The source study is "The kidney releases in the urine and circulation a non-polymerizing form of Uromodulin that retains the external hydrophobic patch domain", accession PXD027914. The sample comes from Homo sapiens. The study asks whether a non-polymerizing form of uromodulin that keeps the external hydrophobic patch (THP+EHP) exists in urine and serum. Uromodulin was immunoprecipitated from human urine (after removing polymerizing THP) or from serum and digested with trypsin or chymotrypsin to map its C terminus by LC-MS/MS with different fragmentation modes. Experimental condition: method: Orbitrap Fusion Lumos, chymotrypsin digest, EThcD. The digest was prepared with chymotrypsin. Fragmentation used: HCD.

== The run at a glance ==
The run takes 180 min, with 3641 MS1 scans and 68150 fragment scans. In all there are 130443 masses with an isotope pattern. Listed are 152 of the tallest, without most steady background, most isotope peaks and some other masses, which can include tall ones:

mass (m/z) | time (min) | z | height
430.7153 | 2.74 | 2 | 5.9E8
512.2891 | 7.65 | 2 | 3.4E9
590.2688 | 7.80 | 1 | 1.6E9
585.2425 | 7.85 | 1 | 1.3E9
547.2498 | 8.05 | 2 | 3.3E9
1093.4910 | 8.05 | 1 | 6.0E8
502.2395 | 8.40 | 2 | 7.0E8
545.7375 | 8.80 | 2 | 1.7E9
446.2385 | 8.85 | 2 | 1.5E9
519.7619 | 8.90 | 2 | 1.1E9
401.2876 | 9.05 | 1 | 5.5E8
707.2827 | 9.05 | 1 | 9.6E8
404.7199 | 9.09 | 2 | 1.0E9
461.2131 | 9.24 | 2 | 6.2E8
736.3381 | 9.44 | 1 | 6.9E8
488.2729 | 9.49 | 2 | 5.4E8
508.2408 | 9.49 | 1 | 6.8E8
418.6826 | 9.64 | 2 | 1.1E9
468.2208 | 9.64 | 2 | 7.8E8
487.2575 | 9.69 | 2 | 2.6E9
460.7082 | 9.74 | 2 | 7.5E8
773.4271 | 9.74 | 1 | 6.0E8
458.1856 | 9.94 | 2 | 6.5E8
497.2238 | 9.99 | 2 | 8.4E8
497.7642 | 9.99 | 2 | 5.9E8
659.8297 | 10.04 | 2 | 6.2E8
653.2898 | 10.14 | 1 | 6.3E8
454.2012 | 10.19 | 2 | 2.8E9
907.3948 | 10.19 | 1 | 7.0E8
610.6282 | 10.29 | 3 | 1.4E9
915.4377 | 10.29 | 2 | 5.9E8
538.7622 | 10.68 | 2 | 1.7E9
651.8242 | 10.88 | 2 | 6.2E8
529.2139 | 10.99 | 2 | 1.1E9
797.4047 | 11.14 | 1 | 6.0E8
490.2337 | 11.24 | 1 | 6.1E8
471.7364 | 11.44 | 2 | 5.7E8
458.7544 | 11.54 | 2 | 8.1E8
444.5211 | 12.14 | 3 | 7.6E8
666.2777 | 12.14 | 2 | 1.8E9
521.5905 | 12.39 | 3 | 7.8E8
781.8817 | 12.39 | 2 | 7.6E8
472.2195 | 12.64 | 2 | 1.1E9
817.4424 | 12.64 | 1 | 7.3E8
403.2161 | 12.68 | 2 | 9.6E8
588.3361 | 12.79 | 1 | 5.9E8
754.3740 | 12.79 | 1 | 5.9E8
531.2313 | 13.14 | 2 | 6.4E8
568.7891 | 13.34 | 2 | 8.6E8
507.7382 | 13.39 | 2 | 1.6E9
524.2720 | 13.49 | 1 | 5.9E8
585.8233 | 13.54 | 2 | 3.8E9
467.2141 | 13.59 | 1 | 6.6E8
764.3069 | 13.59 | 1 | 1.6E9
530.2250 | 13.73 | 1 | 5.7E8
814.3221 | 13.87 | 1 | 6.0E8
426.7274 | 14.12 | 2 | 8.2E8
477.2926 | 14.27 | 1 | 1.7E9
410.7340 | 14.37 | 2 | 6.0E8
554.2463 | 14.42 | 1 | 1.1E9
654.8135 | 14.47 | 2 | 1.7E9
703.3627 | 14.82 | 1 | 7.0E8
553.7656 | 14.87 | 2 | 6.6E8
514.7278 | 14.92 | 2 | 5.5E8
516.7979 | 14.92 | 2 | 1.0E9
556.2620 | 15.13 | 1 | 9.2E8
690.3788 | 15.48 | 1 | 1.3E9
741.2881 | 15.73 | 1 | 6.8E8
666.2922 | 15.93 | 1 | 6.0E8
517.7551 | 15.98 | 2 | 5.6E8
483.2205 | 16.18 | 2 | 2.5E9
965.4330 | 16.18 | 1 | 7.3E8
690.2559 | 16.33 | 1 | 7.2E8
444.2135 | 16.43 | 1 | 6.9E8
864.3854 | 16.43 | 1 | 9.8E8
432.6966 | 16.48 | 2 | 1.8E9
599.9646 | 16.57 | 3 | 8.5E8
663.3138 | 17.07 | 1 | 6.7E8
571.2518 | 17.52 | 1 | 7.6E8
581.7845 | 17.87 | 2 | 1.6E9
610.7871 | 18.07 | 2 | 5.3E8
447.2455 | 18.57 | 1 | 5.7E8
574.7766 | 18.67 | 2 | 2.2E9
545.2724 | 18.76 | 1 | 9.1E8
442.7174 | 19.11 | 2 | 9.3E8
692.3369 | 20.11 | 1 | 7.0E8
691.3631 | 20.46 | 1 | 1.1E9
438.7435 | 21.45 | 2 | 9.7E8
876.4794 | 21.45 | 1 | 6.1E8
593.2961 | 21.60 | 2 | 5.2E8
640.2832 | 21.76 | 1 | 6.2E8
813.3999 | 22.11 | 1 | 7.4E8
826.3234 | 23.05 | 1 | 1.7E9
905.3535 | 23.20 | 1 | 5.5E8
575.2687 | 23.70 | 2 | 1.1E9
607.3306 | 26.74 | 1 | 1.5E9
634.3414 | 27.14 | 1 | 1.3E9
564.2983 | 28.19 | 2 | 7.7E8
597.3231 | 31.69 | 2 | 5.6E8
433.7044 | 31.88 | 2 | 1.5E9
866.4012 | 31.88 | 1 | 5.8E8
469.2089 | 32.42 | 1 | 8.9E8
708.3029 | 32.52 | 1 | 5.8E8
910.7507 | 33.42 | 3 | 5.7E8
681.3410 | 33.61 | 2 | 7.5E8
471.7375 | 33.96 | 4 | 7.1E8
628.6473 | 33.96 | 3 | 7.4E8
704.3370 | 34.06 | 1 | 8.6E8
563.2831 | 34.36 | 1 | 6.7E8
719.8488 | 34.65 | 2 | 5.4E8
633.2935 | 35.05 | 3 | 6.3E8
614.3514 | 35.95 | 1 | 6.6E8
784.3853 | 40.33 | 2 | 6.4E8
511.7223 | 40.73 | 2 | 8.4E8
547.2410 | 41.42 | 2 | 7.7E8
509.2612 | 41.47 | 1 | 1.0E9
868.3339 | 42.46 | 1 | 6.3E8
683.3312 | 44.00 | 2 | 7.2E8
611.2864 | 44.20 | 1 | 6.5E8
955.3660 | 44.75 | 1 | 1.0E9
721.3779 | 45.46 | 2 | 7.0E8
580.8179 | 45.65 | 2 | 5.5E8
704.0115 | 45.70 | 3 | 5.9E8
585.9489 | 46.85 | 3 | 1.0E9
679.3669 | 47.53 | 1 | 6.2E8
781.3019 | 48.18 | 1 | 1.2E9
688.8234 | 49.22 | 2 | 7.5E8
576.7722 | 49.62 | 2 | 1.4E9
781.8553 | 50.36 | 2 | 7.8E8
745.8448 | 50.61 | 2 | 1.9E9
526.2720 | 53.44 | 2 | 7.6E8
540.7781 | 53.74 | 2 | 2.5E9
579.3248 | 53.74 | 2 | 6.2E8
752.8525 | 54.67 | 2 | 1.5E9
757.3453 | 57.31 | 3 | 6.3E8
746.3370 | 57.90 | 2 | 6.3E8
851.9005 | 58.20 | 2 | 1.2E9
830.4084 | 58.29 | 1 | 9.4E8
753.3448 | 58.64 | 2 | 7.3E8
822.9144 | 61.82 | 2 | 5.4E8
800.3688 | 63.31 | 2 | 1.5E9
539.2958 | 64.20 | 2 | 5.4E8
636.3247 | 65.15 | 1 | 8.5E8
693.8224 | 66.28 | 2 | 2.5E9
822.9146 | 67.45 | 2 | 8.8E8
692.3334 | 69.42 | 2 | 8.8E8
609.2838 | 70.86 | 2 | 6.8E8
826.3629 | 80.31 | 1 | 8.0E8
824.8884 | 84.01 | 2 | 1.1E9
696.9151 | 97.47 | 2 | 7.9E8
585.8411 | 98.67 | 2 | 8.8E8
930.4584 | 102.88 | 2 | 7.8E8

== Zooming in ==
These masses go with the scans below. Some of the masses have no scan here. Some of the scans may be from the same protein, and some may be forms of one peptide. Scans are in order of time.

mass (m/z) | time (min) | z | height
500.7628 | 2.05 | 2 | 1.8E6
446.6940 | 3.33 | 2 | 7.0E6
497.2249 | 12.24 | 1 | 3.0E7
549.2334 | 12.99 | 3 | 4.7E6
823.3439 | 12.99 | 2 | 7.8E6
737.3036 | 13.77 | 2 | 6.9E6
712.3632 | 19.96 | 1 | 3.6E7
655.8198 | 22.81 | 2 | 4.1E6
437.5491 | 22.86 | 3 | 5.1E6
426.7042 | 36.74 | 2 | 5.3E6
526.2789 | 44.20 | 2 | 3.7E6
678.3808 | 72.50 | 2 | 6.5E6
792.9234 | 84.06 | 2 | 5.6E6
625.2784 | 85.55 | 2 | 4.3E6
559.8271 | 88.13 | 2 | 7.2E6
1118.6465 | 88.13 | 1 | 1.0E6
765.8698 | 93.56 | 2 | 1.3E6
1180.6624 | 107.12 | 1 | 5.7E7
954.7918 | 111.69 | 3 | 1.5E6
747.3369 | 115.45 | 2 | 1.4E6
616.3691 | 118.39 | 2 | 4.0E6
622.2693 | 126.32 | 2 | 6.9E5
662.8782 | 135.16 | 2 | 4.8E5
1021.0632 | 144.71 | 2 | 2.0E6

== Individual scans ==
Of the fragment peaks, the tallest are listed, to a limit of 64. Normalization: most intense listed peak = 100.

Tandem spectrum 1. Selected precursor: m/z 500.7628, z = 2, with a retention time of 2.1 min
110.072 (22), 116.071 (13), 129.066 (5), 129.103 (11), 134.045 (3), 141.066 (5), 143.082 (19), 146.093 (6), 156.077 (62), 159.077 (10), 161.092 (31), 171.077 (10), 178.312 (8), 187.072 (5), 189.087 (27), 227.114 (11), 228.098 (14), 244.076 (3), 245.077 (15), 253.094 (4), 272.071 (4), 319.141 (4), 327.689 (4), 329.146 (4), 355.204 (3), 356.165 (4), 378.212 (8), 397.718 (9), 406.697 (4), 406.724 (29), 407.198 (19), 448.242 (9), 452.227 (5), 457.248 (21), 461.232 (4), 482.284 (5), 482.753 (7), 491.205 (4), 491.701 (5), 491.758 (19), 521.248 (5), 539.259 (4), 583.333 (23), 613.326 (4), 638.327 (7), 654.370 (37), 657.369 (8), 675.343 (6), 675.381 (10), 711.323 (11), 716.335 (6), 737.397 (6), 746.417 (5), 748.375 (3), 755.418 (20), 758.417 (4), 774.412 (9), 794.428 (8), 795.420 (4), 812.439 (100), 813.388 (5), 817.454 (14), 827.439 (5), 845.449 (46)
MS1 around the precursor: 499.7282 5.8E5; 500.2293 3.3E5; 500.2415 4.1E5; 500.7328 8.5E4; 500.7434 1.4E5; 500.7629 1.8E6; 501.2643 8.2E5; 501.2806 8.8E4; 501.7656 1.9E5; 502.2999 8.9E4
Sequence: STGTATRVAH
Chance of being right: 99%
From: Sushi domain-containing protein 2 (SUSD2, Q9UGT4)
Fragment assignments: y8 = 812.439; y1 = 156.077; b9 = 845.449; y6 = 654.370; a2 = 161.092; y8(2+) = 406.724; b2 = 189.087; y5 = 583.333; H immonium = 110.072; y9(2+) = 457.248; y7 = 755.418; p-H2O(2+) = 491.758; a9 = 817.454; b3-H2O = 228.098; y2 = 227.114; int. TG = 159.077; b2-H2O = 171.077; b8 = 774.412; y9-H2O(2+) = 448.242; y8-H2O(2+) = 397.718; y7(2+) = 378.212; y8-H2O = 794.428; b7 = 675.343; int. TG-H2O = 141.066; a8 = 746.417; b9-H2O = 827.439; y4 = 482.284; y6(2+) = 327.689; b4-H2O = 329.146; y8-NH3 = 795.420

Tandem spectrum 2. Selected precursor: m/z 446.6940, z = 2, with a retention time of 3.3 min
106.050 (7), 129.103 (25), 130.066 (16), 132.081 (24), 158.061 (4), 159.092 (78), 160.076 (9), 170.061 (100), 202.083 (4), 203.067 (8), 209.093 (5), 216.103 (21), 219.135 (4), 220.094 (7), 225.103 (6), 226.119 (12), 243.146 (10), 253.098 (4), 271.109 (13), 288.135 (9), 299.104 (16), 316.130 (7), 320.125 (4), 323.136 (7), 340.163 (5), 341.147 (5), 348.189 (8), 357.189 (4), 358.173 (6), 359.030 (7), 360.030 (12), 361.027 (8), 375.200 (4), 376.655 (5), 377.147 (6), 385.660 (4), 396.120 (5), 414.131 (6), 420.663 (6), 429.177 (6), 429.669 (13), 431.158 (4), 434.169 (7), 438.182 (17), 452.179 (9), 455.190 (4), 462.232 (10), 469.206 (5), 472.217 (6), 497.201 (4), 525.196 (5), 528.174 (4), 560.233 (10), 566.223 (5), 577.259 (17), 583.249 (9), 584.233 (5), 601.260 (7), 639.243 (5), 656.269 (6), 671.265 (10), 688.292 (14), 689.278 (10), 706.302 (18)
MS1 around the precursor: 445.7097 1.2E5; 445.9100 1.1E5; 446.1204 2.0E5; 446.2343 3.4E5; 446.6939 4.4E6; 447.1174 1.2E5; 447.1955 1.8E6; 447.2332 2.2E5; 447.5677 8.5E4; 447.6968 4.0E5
Sequence: unidentified

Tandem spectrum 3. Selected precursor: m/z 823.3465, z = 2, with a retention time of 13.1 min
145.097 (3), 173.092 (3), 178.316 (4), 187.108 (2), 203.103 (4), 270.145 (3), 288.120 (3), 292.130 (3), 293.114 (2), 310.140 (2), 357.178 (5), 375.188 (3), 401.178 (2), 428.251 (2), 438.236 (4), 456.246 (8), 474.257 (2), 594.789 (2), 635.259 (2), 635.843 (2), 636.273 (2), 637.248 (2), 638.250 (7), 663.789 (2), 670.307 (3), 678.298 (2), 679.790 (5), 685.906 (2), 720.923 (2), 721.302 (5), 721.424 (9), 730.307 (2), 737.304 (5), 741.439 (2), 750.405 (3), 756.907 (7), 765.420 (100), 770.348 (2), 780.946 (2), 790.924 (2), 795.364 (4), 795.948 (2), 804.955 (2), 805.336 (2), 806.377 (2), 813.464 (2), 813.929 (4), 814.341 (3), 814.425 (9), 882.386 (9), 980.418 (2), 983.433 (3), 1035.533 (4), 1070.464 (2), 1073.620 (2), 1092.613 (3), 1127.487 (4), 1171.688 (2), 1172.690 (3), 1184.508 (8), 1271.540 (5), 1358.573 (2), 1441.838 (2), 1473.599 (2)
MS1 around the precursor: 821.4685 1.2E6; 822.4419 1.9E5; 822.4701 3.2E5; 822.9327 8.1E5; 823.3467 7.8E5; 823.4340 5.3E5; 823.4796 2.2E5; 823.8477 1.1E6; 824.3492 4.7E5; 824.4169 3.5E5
Sequence: TADSSGGSTPDRGHDW
Chance of being right: 99%
From: Sushi domain-containing protein 2 (SUSD2, Q9UGT4)
Fragment assignments: y7 = 882.386; y11 = 1184.508; y14(2+) = 737.304; b15(2+) = 721.302; y13(2+) = 679.790; y12 = 1271.540; y10 = 1127.487; b3 = 288.120; b2 = 173.092; y5 = 670.307; p-H2O(2+) = 814.341; y8 = 983.433; a2 = 145.097; y9 = 1070.464; b14(2+) = 663.789; int. PDRGHD = 678.298; y13 = 1358.573; y14 = 1473.599; y12(2+) = 636.273

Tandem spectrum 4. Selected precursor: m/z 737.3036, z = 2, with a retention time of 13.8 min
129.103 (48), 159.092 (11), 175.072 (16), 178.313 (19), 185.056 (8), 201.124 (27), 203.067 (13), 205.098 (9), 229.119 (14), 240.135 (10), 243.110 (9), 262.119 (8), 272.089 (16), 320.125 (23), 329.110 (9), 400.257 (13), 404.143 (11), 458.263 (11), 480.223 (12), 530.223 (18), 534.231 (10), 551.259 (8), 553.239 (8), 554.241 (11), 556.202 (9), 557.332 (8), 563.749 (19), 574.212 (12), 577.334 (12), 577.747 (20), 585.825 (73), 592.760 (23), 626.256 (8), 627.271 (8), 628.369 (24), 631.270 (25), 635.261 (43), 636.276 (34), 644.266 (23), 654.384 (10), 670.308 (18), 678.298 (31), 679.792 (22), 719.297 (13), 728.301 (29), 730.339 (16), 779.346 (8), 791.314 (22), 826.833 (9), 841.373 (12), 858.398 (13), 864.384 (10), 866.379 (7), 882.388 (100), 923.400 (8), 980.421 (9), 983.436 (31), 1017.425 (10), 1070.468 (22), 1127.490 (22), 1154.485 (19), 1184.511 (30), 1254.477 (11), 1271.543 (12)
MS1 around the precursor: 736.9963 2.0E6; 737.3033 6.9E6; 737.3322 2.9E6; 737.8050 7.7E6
Relative to scan 3, the neutral mass is about 172.09 Da lighter. Recurring here: scan 3's y7, y8, y9, y10, y11, y12, y12(2+) and y13(2+). Shifted by that mass, divided by the ion's charge: scan 3's b14(2+) to 577.747 (b12(2+) here), b15(2+) to 635.261 (b13(2+) here).
Sequence: DSSGGSTPDRGHDW
Chance of being right: 99%
From: Sushi domain-containing protein 2 (SUSD2, Q9UGT4)
Fragment assignments: y7 = 882.388; b13(2+) = 635.261; y12(2+) = 636.276; y8 = 983.436; int. PDRGHD = 678.298; y11 = 1184.511; p-H2O(2+) = 728.301; y2 = 320.125; y11(2+) = 592.760; y9 = 1070.468; y13(2+) = 679.792; y10 = 1127.490; b12(2+) = 577.747; b12 = 1154.485; y5 = 670.308; b3-H2O = 272.089; a2 = 175.072; b2 = 203.067; y12 = 1271.543; b7-H2O = 574.212; b5 = 404.143; W immonium = 159.092; y7-H2O = 864.384; b11 = 1017.425; b4-H2O = 329.110; y1 = 205.098; y12-H2O(2+) = 627.271; b2-H2O = 185.056; b13-H2O(2+) = 626.256

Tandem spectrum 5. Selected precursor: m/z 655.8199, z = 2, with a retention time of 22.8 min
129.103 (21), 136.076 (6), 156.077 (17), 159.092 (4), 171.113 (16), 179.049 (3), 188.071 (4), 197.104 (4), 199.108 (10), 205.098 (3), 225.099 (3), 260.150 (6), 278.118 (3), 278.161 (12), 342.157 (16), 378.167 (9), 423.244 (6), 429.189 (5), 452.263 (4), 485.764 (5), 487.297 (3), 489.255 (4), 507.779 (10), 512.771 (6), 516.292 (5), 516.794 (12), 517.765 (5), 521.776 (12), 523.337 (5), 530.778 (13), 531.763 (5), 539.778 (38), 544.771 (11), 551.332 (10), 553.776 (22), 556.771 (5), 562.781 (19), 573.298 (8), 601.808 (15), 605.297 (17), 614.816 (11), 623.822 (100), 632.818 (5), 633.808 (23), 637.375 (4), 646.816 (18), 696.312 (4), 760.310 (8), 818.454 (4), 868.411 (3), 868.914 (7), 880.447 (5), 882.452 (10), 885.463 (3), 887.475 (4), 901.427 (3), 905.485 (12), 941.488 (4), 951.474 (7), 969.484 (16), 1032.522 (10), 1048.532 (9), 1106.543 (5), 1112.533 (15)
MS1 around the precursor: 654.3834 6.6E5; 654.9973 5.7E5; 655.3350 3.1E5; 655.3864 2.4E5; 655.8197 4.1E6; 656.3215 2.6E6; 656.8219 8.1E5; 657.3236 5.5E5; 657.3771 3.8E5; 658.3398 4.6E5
Sequence: TPPRVPSM[Oxidation]SHW
Chance of being right: 95%
From: Sushi domain-containing protein 2 (SUSD2, Q9UGT4)
Fragment assignments: p-CH4SO(2+) = 623.822; b10(2+) = 553.776; p-H2O(2+) = 646.816; y10(2+) = 605.297; b9 = 969.484; a2 = 171.113; y2 = 342.157; y9 = 1112.533; b9-CH4SO = 905.485; b10-H2O(2+) = 544.771; b5 = 551.332; b2 = 199.108; b8 = 882.452; y9-CH4SO = 1048.532; y6 = 760.310; y10-CH4SO(2+) = 573.298; b9-H2O = 951.474; a5 = 523.337; y3 = 429.189; y9(2+) = 556.771; b10 = 1106.543; a9 = 941.488; b4 = 452.263; b8-CH4SO = 818.454; y6-CH4SO = 696.312; W immonium = 159.092; y1 = 205.098

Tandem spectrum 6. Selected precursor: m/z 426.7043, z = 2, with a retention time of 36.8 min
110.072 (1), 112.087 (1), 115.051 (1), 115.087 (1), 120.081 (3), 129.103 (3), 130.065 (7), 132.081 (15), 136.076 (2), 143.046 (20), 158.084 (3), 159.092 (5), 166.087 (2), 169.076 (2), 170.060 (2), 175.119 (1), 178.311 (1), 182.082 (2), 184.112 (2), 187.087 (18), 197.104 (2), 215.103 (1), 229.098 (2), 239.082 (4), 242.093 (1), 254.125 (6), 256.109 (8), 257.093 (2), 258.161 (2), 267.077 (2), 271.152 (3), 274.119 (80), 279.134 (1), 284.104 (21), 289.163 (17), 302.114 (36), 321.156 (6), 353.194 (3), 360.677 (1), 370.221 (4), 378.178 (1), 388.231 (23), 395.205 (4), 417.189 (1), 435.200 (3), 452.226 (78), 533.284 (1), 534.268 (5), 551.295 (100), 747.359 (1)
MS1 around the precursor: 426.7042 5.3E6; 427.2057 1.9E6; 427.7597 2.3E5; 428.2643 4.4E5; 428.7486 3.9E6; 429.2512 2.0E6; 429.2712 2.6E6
Sequence: DWVGGRY
Chance of being right: 85%
Could also be: something else (15%)
From: Glucose-6-phosphate isomerase (GPI, P06744)
Fragment assignments: y5 = 551.295; a2 = 274.119; y4 = 452.226; b2 = 302.114; b2-H2O = 284.104; y2-NH3 = 321.156; W immonium = 159.092; y5-NH3 = 534.268; int. VGGR = 370.221; y3 = 395.205; int. GGR = 271.152; y4-NH3 = 435.200; Y immonium = 136.076; y1 = 182.082; y3-NH3 = 378.178; y6-NH3(2+) = 360.677; int. GG = 115.051; R-NH3 immonium = 112.087

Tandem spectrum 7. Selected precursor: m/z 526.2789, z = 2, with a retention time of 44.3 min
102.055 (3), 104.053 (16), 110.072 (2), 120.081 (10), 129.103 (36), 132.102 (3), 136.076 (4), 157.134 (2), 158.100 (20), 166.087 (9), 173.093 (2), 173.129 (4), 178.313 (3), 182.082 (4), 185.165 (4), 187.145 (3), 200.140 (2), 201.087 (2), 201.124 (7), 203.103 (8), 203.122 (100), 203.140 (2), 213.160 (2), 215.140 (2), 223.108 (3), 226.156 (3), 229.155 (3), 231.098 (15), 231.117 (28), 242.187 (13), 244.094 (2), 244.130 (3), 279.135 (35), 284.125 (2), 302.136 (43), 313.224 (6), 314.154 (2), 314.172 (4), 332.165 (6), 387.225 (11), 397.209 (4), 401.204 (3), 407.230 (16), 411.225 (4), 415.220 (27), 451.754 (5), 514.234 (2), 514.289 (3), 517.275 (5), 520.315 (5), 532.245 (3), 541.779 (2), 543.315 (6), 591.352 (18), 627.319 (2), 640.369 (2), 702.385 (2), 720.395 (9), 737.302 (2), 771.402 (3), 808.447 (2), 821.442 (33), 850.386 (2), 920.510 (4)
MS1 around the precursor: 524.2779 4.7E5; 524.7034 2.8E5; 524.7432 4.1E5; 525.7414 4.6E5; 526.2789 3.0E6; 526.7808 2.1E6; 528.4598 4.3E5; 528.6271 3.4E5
Sequence: MVTEALKPY
Chance of being right: 99%
From: Glucose-6-phosphate isomerase (GPI, P06744)
Fragment assignments: a2 = 203.122; int. TEA = 302.136; y2 = 279.135; y7 = 821.442; b2 = 231.117; int. TEAL = 415.220; y5 = 591.352; y3 = 407.230; M immonium = 104.053; int. TE = 231.098; int. LK = 242.187; y6 = 720.395; int. TE-CO = 203.103; int. VT = 201.124; b3 = 332.165; int. ALK = 313.224; y4 = 520.315; p-H2O(2+) = 517.275; y8-H2O(2+) = 451.754; y8 = 920.510; Y immonium = 136.076; y1 = 182.082; int. VT-CO = 173.129; int. EAL = 314.172; y7(2+) = 411.225; int. KP = 226.156; b5 = 532.245; int. VTEA = 401.204; E immonium = 102.055; b3-H2O = 314.154; b5-H2O = 514.234; b6-H2O = 627.319; y6-H2O = 702.385; int. EA = 201.087; int. TEA-H2O = 284.125; int. EA-CO = 173.093

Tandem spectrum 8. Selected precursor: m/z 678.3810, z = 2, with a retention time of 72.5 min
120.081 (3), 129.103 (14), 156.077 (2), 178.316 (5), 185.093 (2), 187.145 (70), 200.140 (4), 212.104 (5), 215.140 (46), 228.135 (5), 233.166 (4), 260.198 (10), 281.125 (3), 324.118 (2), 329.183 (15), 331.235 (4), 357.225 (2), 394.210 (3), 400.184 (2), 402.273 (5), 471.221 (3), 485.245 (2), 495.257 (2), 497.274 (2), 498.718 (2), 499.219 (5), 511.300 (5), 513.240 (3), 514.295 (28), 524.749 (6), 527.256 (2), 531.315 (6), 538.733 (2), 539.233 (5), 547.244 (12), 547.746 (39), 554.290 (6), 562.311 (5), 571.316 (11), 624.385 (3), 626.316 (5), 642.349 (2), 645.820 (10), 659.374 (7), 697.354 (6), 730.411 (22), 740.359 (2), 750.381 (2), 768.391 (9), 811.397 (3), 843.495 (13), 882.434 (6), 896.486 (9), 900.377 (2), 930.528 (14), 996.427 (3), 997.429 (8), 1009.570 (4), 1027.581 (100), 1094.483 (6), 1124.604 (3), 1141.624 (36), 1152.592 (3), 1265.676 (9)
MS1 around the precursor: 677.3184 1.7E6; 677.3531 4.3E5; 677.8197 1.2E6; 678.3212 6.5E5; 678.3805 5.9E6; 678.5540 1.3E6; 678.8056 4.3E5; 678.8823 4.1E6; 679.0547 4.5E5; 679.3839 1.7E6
Sequence: TLNPSLAQEAAKL
Chance of being right: 99%
From: Sushi domain-containing protein 2 (SUSD2, Q9UGT4)
Fragment assignments: y10 = 1027.581; a2 = 187.145; b2 = 215.140; y11 = 1141.624; y10(2+) = 514.295; y7 = 730.411; b3 = 329.183; y9 = 930.528; y8 = 843.495; y11(2+) = 571.316; y2 = 260.198; y6 = 659.374; y5 = 531.315; y4 = 402.273; int. NP = 212.104; y11-H2O(2+) = 562.311; int. PSLAQE = 626.316; int. LN = 228.135; y3 = 331.235; y10-H2O = 1009.570; int. AK = 200.140; y11-NH3 = 1124.604; int. PS = 185.093; int. PSLAQ = 497.274; y6-NH3 = 642.349; b5-H2O = 495.257; int. AQEA = 400.184

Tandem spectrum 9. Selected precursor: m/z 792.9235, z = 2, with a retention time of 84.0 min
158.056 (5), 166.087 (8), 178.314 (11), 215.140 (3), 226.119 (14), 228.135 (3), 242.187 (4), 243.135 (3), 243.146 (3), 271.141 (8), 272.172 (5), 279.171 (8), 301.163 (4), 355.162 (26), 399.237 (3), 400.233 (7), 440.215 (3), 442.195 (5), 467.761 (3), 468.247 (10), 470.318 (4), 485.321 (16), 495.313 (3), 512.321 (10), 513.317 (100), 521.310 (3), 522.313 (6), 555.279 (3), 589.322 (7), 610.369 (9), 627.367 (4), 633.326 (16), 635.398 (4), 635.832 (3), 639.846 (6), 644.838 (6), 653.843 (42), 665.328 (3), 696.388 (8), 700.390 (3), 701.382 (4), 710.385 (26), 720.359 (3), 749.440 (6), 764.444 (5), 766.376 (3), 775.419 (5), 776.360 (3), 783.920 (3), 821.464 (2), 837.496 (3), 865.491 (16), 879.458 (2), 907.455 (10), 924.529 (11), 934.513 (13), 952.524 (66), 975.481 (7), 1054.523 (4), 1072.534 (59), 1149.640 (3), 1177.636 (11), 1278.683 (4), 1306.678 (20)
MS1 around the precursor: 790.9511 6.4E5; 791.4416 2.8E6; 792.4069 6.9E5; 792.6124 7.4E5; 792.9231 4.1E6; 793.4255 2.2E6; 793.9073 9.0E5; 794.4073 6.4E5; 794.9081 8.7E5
Sequence: SGRVLPPGTSPQELF
Chance of being right: 99%
From: Sushi domain-containing protein 2 (SUSD2, Q9UGT4)
Fragment assignments: b5 = 513.317; b10 = 952.524; y10 = 1072.534; b13(2+) = 653.843; int. PQE = 355.162; b14(2+) = 710.385; b13 = 1306.678; b9 = 865.491; a5 = 485.321; y5 = 633.326; int. PQ = 226.119; b10-H2O = 934.513; b12 = 1177.636; a10 = 924.529; int. PQEL = 468.247; b6 = 610.369; y2 = 279.171; y1 = 166.087; y9 = 975.481; b12(2+) = 589.322; b4 = 400.233; b13-H2O(2+) = 644.838; b8 = 764.444; int. SPQE = 442.195; b14-H2O(2+) = 701.382; a13 = 1278.683; b3 = 301.163; y10-H2O = 1054.523; a9 = 837.496; a12 = 1149.640; b10-H2O(2+) = 467.761; int. EL-CO = 215.140; int. EL = 243.135; int. PPGTS = 440.215; p-H2O(2+) = 783.920; y6 = 720.359

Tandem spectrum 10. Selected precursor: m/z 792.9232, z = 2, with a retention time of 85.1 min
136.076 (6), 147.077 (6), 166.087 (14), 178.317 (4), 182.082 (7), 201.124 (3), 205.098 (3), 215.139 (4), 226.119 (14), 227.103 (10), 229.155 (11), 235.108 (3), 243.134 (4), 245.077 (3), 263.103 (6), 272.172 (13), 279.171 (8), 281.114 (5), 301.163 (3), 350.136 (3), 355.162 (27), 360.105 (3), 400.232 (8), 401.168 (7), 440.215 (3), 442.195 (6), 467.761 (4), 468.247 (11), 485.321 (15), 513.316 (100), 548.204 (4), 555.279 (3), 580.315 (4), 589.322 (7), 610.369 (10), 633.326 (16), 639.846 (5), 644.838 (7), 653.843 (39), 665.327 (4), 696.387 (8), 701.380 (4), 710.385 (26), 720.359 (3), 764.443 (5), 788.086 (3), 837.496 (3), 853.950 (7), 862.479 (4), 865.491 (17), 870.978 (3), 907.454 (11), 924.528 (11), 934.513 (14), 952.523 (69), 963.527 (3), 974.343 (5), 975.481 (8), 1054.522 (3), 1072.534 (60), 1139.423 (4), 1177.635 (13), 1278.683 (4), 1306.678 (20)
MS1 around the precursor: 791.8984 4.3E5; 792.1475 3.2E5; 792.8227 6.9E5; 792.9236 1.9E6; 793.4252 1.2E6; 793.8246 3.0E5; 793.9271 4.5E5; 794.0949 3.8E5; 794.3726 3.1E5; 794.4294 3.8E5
The same precursor as scan 9. Shared peaks include that scan's b13(2+), b14(2+), y1, y2, y5, y6, y9 and y10.
Sequence: SGRVLPPGTSPQELF
Chance of being right: 99%
From: Sushi domain-containing protein 2 (SUSD2, Q9UGT4)
Fragment assignments: b5 = 513.316; b10 = 952.523; y10 = 1072.534; b13(2+) = 653.843; int. PQE = 355.162; b14(2+) = 710.385; b13 = 1306.678; b9 = 865.491; y5 = 633.326; a5 = 485.321; b10-H2O = 934.513; y1 = 166.087; int. PQ = 226.119; b12 = 1177.635; a10 = 924.528; int. PQEL = 468.247; b6 = 610.369; b4 = 400.232; y2 = 279.171; y9 = 975.481; b12(2+) = 589.322; b13-H2O(2+) = 644.838; int. SPQE = 442.195; b8 = 764.443; a13 = 1278.683; b10-H2O(2+) = 467.761; b14-H2O(2+) = 701.380; b12-H2O(2+) = 580.315; int. EL-CO = 215.139; int. EL = 243.134; b3 = 301.163; y10-H2O = 1054.522; int. PPGTS = 440.215; a9 = 837.496; y6 = 720.359

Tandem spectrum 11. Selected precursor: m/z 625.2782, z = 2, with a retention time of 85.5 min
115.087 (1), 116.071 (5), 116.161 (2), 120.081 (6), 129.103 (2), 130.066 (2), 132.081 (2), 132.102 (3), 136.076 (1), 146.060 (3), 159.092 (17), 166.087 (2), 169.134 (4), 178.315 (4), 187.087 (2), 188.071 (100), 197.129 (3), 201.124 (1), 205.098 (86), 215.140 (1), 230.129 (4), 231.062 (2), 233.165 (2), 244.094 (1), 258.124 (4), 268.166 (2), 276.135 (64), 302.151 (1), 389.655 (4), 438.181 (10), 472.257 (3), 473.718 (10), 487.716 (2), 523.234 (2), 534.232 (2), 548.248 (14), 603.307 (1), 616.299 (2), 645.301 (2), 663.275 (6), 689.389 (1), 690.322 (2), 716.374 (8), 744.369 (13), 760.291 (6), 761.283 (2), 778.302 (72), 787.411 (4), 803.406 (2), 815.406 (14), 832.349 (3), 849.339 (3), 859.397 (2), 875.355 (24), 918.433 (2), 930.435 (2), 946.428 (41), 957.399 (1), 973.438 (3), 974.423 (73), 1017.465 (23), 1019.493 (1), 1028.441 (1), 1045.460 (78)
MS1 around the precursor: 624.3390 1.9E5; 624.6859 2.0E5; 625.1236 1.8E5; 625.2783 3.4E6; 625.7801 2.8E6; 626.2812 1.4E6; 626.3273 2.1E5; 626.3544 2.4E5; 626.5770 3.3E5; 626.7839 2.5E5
Sequence: DDFREDPVAW
Chance of being right: 99%
From: Sushi domain-containing protein 2 (SUSD2, Q9UGT4)
Fragment assignments: y1 = 205.098; b9 = 1045.460; b8 = 974.423; b6 = 778.302; y2 = 276.135; a8 = 946.428; b7 = 875.355; a9 = 1017.465; W immonium = 159.092; int. DFRE = 548.248; b7(2+) = 438.181; F immonium = 120.081; b6-H2O = 760.291; b5 = 663.275; b6(2+) = 389.655; y2-H2O = 258.124; int. PV-CO = 169.134; int. PV = 197.129; y4 = 472.257; b8(2+) = 487.716; y1-H2O = 187.087; int. PVA = 268.166; b4 = 534.232; b9(2+) = 523.234; b2 = 231.062; y8 = 1019.493; b9-NH3 = 1028.441; b8-NH3 = 957.399

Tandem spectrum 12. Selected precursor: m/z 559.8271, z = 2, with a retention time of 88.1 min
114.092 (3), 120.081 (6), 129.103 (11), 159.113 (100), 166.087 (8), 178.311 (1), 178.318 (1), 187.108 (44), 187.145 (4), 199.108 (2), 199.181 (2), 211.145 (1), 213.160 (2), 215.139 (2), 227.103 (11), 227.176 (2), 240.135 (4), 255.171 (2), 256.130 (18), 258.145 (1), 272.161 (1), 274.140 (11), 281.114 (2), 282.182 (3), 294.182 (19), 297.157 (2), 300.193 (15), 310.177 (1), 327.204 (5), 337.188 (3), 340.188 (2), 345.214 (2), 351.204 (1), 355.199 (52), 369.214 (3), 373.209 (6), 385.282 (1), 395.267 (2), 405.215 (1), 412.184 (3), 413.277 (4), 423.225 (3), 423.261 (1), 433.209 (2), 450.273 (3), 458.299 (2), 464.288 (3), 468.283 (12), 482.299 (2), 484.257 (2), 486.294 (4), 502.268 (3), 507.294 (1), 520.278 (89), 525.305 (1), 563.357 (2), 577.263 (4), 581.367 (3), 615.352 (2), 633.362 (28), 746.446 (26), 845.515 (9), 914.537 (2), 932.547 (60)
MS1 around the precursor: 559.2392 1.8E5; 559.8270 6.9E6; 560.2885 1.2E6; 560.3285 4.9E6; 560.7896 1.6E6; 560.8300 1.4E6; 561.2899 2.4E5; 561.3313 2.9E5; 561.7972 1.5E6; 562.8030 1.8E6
Sequence: SVSVLLPEKF
Chance of being right: 99%
From: Sushi domain-containing protein 2 (SUSD2, Q9UGT4)
Fragment assignments: a2 = 159.113; y4 = 520.278; y8 = 932.547; b4-H2O = 355.199; b2 = 187.108; y5 = 633.362; y6 = 746.446; y2 = 294.182; b3-H2O = 256.130; int. SVL = 300.193; b5-H2O = 468.283; int. PE = 227.103; b3 = 274.140; y7 = 845.515; y1 = 166.087; b4 = 373.209; F immonium = 120.081; int. SVLL = 413.277; b5 = 486.294; int. EK-H2O = 240.135; b6-H2O = 581.367; int. SVL-H2O = 282.182; y4-H2O = 502.268; y3 = 423.225; int. LL = 227.176; a4 = 345.214; a5 = 458.299; int. LPE = 340.188; y8-H2O = 914.537; y5-H2O = 615.352; int. VL = 213.160; int. PE-CO = 199.108; int. LL-CO = 199.181; y3-H2O = 405.215; int. LP = 211.145; int. EK = 258.145; y7(2+) = 423.261

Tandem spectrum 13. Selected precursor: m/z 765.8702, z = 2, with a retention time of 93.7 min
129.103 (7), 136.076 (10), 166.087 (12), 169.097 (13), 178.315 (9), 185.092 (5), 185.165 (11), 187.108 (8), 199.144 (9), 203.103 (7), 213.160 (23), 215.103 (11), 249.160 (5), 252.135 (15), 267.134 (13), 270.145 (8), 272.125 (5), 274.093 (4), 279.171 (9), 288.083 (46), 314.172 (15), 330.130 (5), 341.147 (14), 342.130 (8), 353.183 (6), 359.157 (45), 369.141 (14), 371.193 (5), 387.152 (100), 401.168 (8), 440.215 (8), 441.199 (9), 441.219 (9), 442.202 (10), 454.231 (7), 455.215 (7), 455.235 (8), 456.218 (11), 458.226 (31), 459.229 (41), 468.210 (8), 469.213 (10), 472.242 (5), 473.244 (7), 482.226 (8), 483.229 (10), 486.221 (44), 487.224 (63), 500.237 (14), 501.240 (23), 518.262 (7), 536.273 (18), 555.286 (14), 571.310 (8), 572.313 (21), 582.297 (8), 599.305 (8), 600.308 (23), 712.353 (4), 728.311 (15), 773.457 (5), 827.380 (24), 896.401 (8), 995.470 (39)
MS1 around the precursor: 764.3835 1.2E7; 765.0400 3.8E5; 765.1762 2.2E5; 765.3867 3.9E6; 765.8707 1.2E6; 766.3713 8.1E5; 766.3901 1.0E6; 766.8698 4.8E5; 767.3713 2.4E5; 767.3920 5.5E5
Sequence: VPADDLTDPAPATTF
Chance of being right: 90%
From: ATP synthase F(1) complex subunit beta, mitochondrial (ATP5F1B, P06576)
Fragment assignments: b10 = 995.470; b8 = 827.380; y5 = 536.273; y2 = 267.134; y1 = 166.087; y5-H2O = 518.262; b7 = 712.353

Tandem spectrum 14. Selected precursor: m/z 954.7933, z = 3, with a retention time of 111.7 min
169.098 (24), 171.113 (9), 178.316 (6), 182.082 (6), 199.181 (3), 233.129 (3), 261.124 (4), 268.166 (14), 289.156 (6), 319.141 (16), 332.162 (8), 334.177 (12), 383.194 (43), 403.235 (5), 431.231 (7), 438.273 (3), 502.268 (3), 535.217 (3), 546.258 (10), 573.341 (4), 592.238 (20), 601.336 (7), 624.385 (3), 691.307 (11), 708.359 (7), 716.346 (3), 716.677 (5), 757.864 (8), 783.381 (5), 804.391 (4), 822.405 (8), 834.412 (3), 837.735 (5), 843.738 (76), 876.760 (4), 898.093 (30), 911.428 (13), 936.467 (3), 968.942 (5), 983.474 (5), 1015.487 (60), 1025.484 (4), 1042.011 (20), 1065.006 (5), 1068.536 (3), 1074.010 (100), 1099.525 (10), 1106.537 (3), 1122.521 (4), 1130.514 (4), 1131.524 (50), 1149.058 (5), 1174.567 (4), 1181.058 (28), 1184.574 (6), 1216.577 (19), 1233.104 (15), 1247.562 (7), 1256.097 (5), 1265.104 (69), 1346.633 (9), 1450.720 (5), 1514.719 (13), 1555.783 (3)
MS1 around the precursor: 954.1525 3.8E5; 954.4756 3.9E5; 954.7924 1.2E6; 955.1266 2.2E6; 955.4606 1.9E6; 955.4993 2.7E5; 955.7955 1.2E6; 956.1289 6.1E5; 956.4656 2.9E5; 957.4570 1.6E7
Sequence: GIYPAVDPLDSTSRIM[Oxidation]DPNIVGSEHY
Chance of being right: 99%
From: ATP synthase F(1) complex subunit beta, mitochondrial (ATP5F1B, P06576)
Fragment assignments: y19(2+) = 1074.010; y23(3+) = 843.738; y23(2+) = 1265.104; y9 = 1015.487; y20(2+) = 1131.524; int. PAVD = 383.194; y24(3+) = 898.093; y21(2+) = 1181.058; int. PA = 169.098; y19-CH4SO(2+) = 1042.011; y5 = 592.238; y22(2+) = 1216.577; y2 = 319.141; y23-CH4SO(2+) = 1233.104; int. PAV = 268.166; y16(2+) = 911.428; b3 = 334.177; y6 = 691.307; y20-CH4SO(2+) = 1099.525; b2 = 171.113; y24(2+) = 1346.633; int. YPA = 332.162; b4 = 431.231; b6 = 601.336; y1 = 182.082; y22-CH4SO(2+) = 1184.574; y17(2+) = 968.942; a4 = 403.235; y21-CH4SO(2+) = 1149.058; y23-H2O(2+) = 1256.097; y19-H2O(2+) = 1065.006; int. YP = 261.124; y18(2+) = 1025.484; a6 = 573.341; y7 = 804.391; y20-H2O(2+) = 1122.521; y10 = 1130.514; y4 = 535.217; b5 = 502.268; int. YP-CO = 233.129

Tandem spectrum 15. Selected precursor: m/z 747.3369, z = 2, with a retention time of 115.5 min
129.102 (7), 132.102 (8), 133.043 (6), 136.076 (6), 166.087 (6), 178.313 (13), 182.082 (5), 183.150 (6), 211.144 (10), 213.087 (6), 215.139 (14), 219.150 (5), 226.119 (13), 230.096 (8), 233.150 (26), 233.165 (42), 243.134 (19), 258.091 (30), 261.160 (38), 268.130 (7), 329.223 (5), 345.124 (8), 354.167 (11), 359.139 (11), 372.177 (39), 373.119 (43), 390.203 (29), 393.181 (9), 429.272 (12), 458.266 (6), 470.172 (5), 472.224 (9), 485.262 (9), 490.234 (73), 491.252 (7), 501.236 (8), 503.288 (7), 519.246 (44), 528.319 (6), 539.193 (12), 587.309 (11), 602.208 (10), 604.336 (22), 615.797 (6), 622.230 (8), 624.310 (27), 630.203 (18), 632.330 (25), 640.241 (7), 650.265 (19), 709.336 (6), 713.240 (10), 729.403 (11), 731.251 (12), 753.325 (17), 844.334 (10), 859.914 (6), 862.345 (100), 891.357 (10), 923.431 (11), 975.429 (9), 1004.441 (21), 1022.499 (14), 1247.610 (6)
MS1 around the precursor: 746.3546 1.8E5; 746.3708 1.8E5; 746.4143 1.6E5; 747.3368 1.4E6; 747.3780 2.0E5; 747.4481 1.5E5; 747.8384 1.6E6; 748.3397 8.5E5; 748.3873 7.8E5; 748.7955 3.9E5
Sequence: FLEELPDC[Carbamidomethyl]PC[Carbamidomethyl]TL
Chance of being right: 99%
From: Sushi domain-containing protein 2 (SUSD2, Q9UGT4)
Fragment assignments: y7 = 862.345; y4 = 490.234; b4 = 519.246; int. PDC[Carbamidomethyl] = 373.119; a2 = 233.165; int. LEE = 372.177; b2 = 261.160; int. C[Carbamidomethyl]P = 258.091; b3 = 390.203; y2 = 233.150; b5 = 632.330; a5 = 604.336; b8 = 1004.441; y5 = 650.265; int. LE = 243.134; int. PDC[Carbamidomethyl]PC[Carbamidomethyl] = 630.203; y2-H2O = 215.139; int. PDC[Carbamidomethyl]PC[Carbamidomethyl]T = 731.251; int. PC[Carbamidomethyl]T = 359.139; int. LEE-H2O = 354.167; y7-H2O = 844.334; int. LP = 211.144; y8 = 975.429; y4-H2O = 472.224; y3 = 393.181; int. LEEL = 485.262; y1 = 132.102; int. C[Carbamidomethyl]P-CO = 230.096; b4-H2O = 501.236; a4 = 491.252; int. LP-CO = 183.150; int. PD = 213.087; C(cam) immonium = 133.043; int. PDC[Carbamidomethyl]P = 470.172

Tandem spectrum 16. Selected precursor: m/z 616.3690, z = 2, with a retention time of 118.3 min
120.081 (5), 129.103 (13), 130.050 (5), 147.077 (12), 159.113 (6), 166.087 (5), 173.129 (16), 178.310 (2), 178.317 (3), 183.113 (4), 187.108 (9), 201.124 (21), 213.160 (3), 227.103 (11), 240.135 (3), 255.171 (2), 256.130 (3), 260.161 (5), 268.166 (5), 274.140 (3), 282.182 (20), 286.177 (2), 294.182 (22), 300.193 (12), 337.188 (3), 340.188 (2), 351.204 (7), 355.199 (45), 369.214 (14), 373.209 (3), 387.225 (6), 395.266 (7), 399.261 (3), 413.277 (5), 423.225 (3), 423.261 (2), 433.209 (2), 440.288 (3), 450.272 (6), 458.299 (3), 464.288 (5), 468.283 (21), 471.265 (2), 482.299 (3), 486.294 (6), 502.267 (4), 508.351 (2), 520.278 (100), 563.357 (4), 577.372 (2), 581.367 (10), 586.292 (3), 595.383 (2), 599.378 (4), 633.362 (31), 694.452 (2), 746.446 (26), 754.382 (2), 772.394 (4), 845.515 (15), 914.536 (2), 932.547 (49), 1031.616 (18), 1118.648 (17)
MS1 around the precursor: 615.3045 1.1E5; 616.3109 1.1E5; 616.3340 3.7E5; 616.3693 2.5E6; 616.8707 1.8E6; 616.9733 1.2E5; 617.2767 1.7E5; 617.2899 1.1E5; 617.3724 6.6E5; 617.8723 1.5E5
Against scan 12, this peptide measures about 113.08 Da heavier. Recurring here: that scan's y2, y3, y4, y5, y6, y7, y7(2+) and y8. Shifted by that mass: that scan's b2 to 300.193 (b3 here), b3 to 387.225 (b4 here), b4 to 486.294 (b5 here), b5 to 599.378 (b6 here).
Sequence: LSVSVLLPEKF
Chance of being right: 99%
From: Sushi domain-containing protein 2 (SUSD2, Q9UGT4)
Fragment assignments: y4 = 520.278; y8 = 932.547; int. PEK = 355.199; y5 = 633.362; y6 = 746.446; y2 = 294.182; b5-H2O = 468.283; b2 = 201.124; b3-H2O = 282.182; y9 = 1031.616; y10 = 1118.648; a2 = 173.129; y7 = 845.515; b4-H2O = 369.214; b3 = 300.193; int. PE = 227.103; b6-H2O = 581.367; int. SV = 187.108; b5 = 486.294; b4 = 387.225; int. SV-CO = 159.113; y1 = 166.087; int. SVLL = 413.277; F immonium = 120.081; int. VSV-H2O = 268.166; b2-H2O = 183.113; y4-H2O = 502.267; b6 = 599.378; int. SVS-H2O = 256.130; int. PEK-H2O = 337.188; a5 = 458.299; int. SVSV = 373.209; y3 = 423.225; int. VSVL = 399.261; int. SVS = 274.140; int. VL = 213.160; int. LPE = 340.188; int. VSV = 286.177; y8-H2O = 914.536; b7-H2O = 694.452; y7(2+) = 423.261

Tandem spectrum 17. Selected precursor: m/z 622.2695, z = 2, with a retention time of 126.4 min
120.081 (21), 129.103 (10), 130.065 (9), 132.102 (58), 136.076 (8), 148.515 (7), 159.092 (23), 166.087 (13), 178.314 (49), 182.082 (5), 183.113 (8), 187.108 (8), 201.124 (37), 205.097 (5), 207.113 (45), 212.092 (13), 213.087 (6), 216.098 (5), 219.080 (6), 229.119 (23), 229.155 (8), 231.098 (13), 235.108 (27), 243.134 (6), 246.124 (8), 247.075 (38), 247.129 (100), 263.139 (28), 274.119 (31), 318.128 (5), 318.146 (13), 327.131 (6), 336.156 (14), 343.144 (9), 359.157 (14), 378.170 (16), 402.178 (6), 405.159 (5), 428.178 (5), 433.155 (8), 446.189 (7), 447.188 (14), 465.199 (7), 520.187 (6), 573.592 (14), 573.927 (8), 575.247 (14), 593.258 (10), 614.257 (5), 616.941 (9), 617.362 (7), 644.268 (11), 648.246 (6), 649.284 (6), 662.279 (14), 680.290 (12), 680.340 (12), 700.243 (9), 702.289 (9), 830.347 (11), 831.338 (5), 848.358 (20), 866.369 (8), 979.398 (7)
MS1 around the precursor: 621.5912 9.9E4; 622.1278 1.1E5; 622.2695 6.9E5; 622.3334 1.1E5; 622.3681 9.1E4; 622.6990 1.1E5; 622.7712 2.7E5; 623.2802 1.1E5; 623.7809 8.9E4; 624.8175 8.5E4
Sequence: SFTEQSWMDL
Chance of being right: 99%
From: Sushi domain-containing protein 2 (SUSD2, Q9UGT4)
Fragment assignments: y2 = 247.129; y1 = 132.102; a2 = 207.113; int. MD = 247.075; int. SW = 274.119; b2 = 235.108; W immonium = 159.092; y2-H2O = 229.119; F immonium = 120.081; b7-H2O = 848.358; y3 = 378.170; int. TEQ = 359.157; b3 = 336.156; b4-H2O = 447.188; b5-H2O = 575.247; b6-H2O = 662.279; int. TE = 231.098; b3-H2O = 318.146; b6 = 680.290; b5 = 593.258; b7 = 866.369; int. SW-CO = 246.124; int. WMD = 433.155; int. TEQS = 446.189; b8-H2O = 979.398; b4 = 465.199; int. MD-CO = 219.080; int. SWMD = 520.187; int. TE-H2O = 213.087; int. QSW = 402.178; int. SWM = 405.159; int. QS = 216.098; int. WM = 318.128

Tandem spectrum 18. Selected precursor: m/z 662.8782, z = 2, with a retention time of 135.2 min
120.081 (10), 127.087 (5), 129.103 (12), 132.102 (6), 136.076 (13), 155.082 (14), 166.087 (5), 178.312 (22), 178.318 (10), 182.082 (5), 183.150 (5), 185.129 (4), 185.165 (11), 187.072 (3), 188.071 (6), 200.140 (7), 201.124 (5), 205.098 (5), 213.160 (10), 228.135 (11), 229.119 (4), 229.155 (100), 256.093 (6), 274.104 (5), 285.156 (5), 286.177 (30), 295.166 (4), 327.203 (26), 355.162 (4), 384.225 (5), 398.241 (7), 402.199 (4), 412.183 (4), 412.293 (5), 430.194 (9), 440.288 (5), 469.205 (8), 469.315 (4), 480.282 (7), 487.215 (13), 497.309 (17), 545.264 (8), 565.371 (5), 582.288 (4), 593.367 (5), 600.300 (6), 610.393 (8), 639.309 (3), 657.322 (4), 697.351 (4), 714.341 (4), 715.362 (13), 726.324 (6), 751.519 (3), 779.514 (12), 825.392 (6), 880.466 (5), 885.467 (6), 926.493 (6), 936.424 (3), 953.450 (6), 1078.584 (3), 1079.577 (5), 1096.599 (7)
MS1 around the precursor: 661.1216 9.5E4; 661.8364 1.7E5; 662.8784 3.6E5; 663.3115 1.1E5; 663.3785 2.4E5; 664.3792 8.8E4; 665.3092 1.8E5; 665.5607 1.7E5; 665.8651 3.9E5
Sequence: VINIGIGGSDLGPL
Chance of being right: 99%
From: Glucose-6-phosphate isomerase (GPI, P06744)
Fragment assignments: y2 = 229.155; y3 = 286.177; b3 = 327.203; b5 = 497.309; int. GP = 155.082; y8 = 715.362; a2 = 185.165; int. IN = 228.135; b2 = 213.160; b6 = 610.393; b5-NH3 = 480.282; b12 = 1096.599; int. IN-CO = 200.140; int. INIG = 398.241; b10 = 926.493; y10 = 885.467; y1 = 132.102; int. NIG = 285.156; b6-NH3 = 593.367; b4 = 440.288; int. GP-CO = 127.087; int. DL-CO = 201.124; a4 = 412.293; b12-NH3 = 1079.577; y8-H2O = 697.351; int. DL = 229.119; a5 = 469.315; b12-H2O = 1078.584

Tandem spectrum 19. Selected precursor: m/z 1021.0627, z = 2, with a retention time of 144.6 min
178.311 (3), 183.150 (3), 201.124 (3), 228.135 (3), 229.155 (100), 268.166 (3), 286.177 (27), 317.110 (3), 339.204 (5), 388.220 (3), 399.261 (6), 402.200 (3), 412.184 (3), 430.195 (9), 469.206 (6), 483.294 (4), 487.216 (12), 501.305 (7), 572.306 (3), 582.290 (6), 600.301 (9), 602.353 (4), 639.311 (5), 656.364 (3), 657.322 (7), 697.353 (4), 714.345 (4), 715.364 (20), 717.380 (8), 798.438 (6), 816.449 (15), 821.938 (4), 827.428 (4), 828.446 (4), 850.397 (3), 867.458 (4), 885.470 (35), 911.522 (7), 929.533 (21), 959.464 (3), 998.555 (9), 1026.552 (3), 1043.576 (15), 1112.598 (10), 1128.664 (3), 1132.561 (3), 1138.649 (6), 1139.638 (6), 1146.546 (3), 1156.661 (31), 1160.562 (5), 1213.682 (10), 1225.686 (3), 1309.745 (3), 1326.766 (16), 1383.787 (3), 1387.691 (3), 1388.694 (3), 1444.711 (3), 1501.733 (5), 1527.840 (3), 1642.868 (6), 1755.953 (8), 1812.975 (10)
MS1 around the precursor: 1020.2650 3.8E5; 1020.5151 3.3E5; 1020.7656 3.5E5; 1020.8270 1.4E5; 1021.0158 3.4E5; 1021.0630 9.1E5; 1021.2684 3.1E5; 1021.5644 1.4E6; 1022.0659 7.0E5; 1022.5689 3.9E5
Against scan 18, the neutral mass is about 716.37 Da heavier. Shared peaks include scan 18's y2, y3, y8 and y10. Moved by the same mass: that scan's b2 to 929.533 (b9 here), b3 to 1043.576 (b10 here), b4 to 1156.661 (b11 here), b5 to 1213.682 (b12 here), b6 to 1326.766 (b13 here).
Sequence: TGKTITDVINIGIGGSDLGPL
Chance of being right: 99%
From: Glucose-6-phosphate isomerase (GPI, P06744)
Fragment assignments: y2 = 229.155; y10 = 885.470; b11 = 1156.661; y3 = 286.177; b9 = 929.533; y8 = 715.364; b13 = 1326.766; b8 = 816.449; b10 = 1043.576; b19 = 1812.975; b12 = 1213.682; y12 = 1112.598; y11 = 998.555; b18 = 1755.953; b7 = 717.380; b5 = 501.305; b9-H2O = 911.522; y4 = 399.261; b17 = 1642.868; b11-H2O = 1138.649; b8-H2O = 798.438; b11-NH3 = 1139.638; y9 = 828.446; y8-H2O = 697.353; b6 = 602.353; y10-H2O = 867.458; b5-H2O = 483.294; b17(2+) = 821.938; b14 = 1383.787; a11 = 1128.664; b13-NH3 = 1309.745; b4 = 388.220; y13 = 1225.686; int. GGSD = 317.110; y3-H2O = 268.166; int. IN = 228.135; b10-NH3 = 1026.552; b16 = 1527.840

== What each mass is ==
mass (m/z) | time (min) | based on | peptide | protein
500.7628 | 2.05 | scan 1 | STGTATRVAH | SUSD2
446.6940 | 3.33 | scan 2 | not assigned | -
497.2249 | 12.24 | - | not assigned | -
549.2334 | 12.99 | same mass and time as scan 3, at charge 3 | TADSSGGSTPDRGHDW | SUSD2
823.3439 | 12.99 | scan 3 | TADSSGGSTPDRGHDW | SUSD2
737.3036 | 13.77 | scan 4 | DSSGGSTPDRGHDW | SUSD2
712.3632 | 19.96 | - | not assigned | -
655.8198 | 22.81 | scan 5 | TPPRVPSM[Oxidation]SHW | SUSD2
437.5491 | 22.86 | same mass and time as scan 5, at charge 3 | TPPRVPSM[Oxidation]SHW | SUSD2
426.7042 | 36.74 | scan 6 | DWVGGRY | GPI
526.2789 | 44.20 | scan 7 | MVTEALKPY | GPI
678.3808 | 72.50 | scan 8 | TLNPSLAQEAAKL | SUSD2
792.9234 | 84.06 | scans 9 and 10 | SGRVLPPGTSPQELF | SUSD2
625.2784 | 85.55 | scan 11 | DDFREDPVAW | SUSD2
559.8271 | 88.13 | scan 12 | SVSVLLPEKF | SUSD2
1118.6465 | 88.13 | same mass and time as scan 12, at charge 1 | SVSVLLPEKF | SUSD2
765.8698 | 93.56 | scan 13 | VPADDLTDPAPATTF | ATP5F1B
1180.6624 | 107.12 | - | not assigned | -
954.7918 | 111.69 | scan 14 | GIYPAVDPLDSTSRIM[Oxidation]DPNIVGSEHY | ATP5F1B
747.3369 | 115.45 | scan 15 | FLEELPDC[Carbamidomethyl]PC[Carbamidomethyl]TL | SUSD2
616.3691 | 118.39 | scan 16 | LSVSVLLPEKF | SUSD2
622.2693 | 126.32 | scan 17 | SFTEQSWMDL | SUSD2
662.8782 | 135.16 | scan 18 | VINIGIGGSDLGPL | GPI
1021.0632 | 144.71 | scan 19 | TGKTITDVINIGIGGSDLGPL | GPI

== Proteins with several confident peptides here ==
- Scans 1, 3, 4, 5, 8, 9, 10, 11, 12, 15, 16 and 17: 11 peptides of Sushi domain-containing protein 2 (SUSD2, Q9UGT4). These scans cover residues 279-288, 306-317, 377-392, 399-409, 537-546, 578-588, 611-625, 670-682 and 700-709 of its 822 residues.
- Scans 6, 7, 18 and 19: 4 peptides of Glucose-6-phosphate isomerase (GPI, P06744). These scans cover residues 145-174 and 268-274 of its 558 residues.
- Scans 13 and 14: 2 peptides of ATP synthase F(1) complex subunit beta, mitochondrial (ATP5F1B, P06576). These scans cover residues 362-376 and 393-418 of its 529 residues.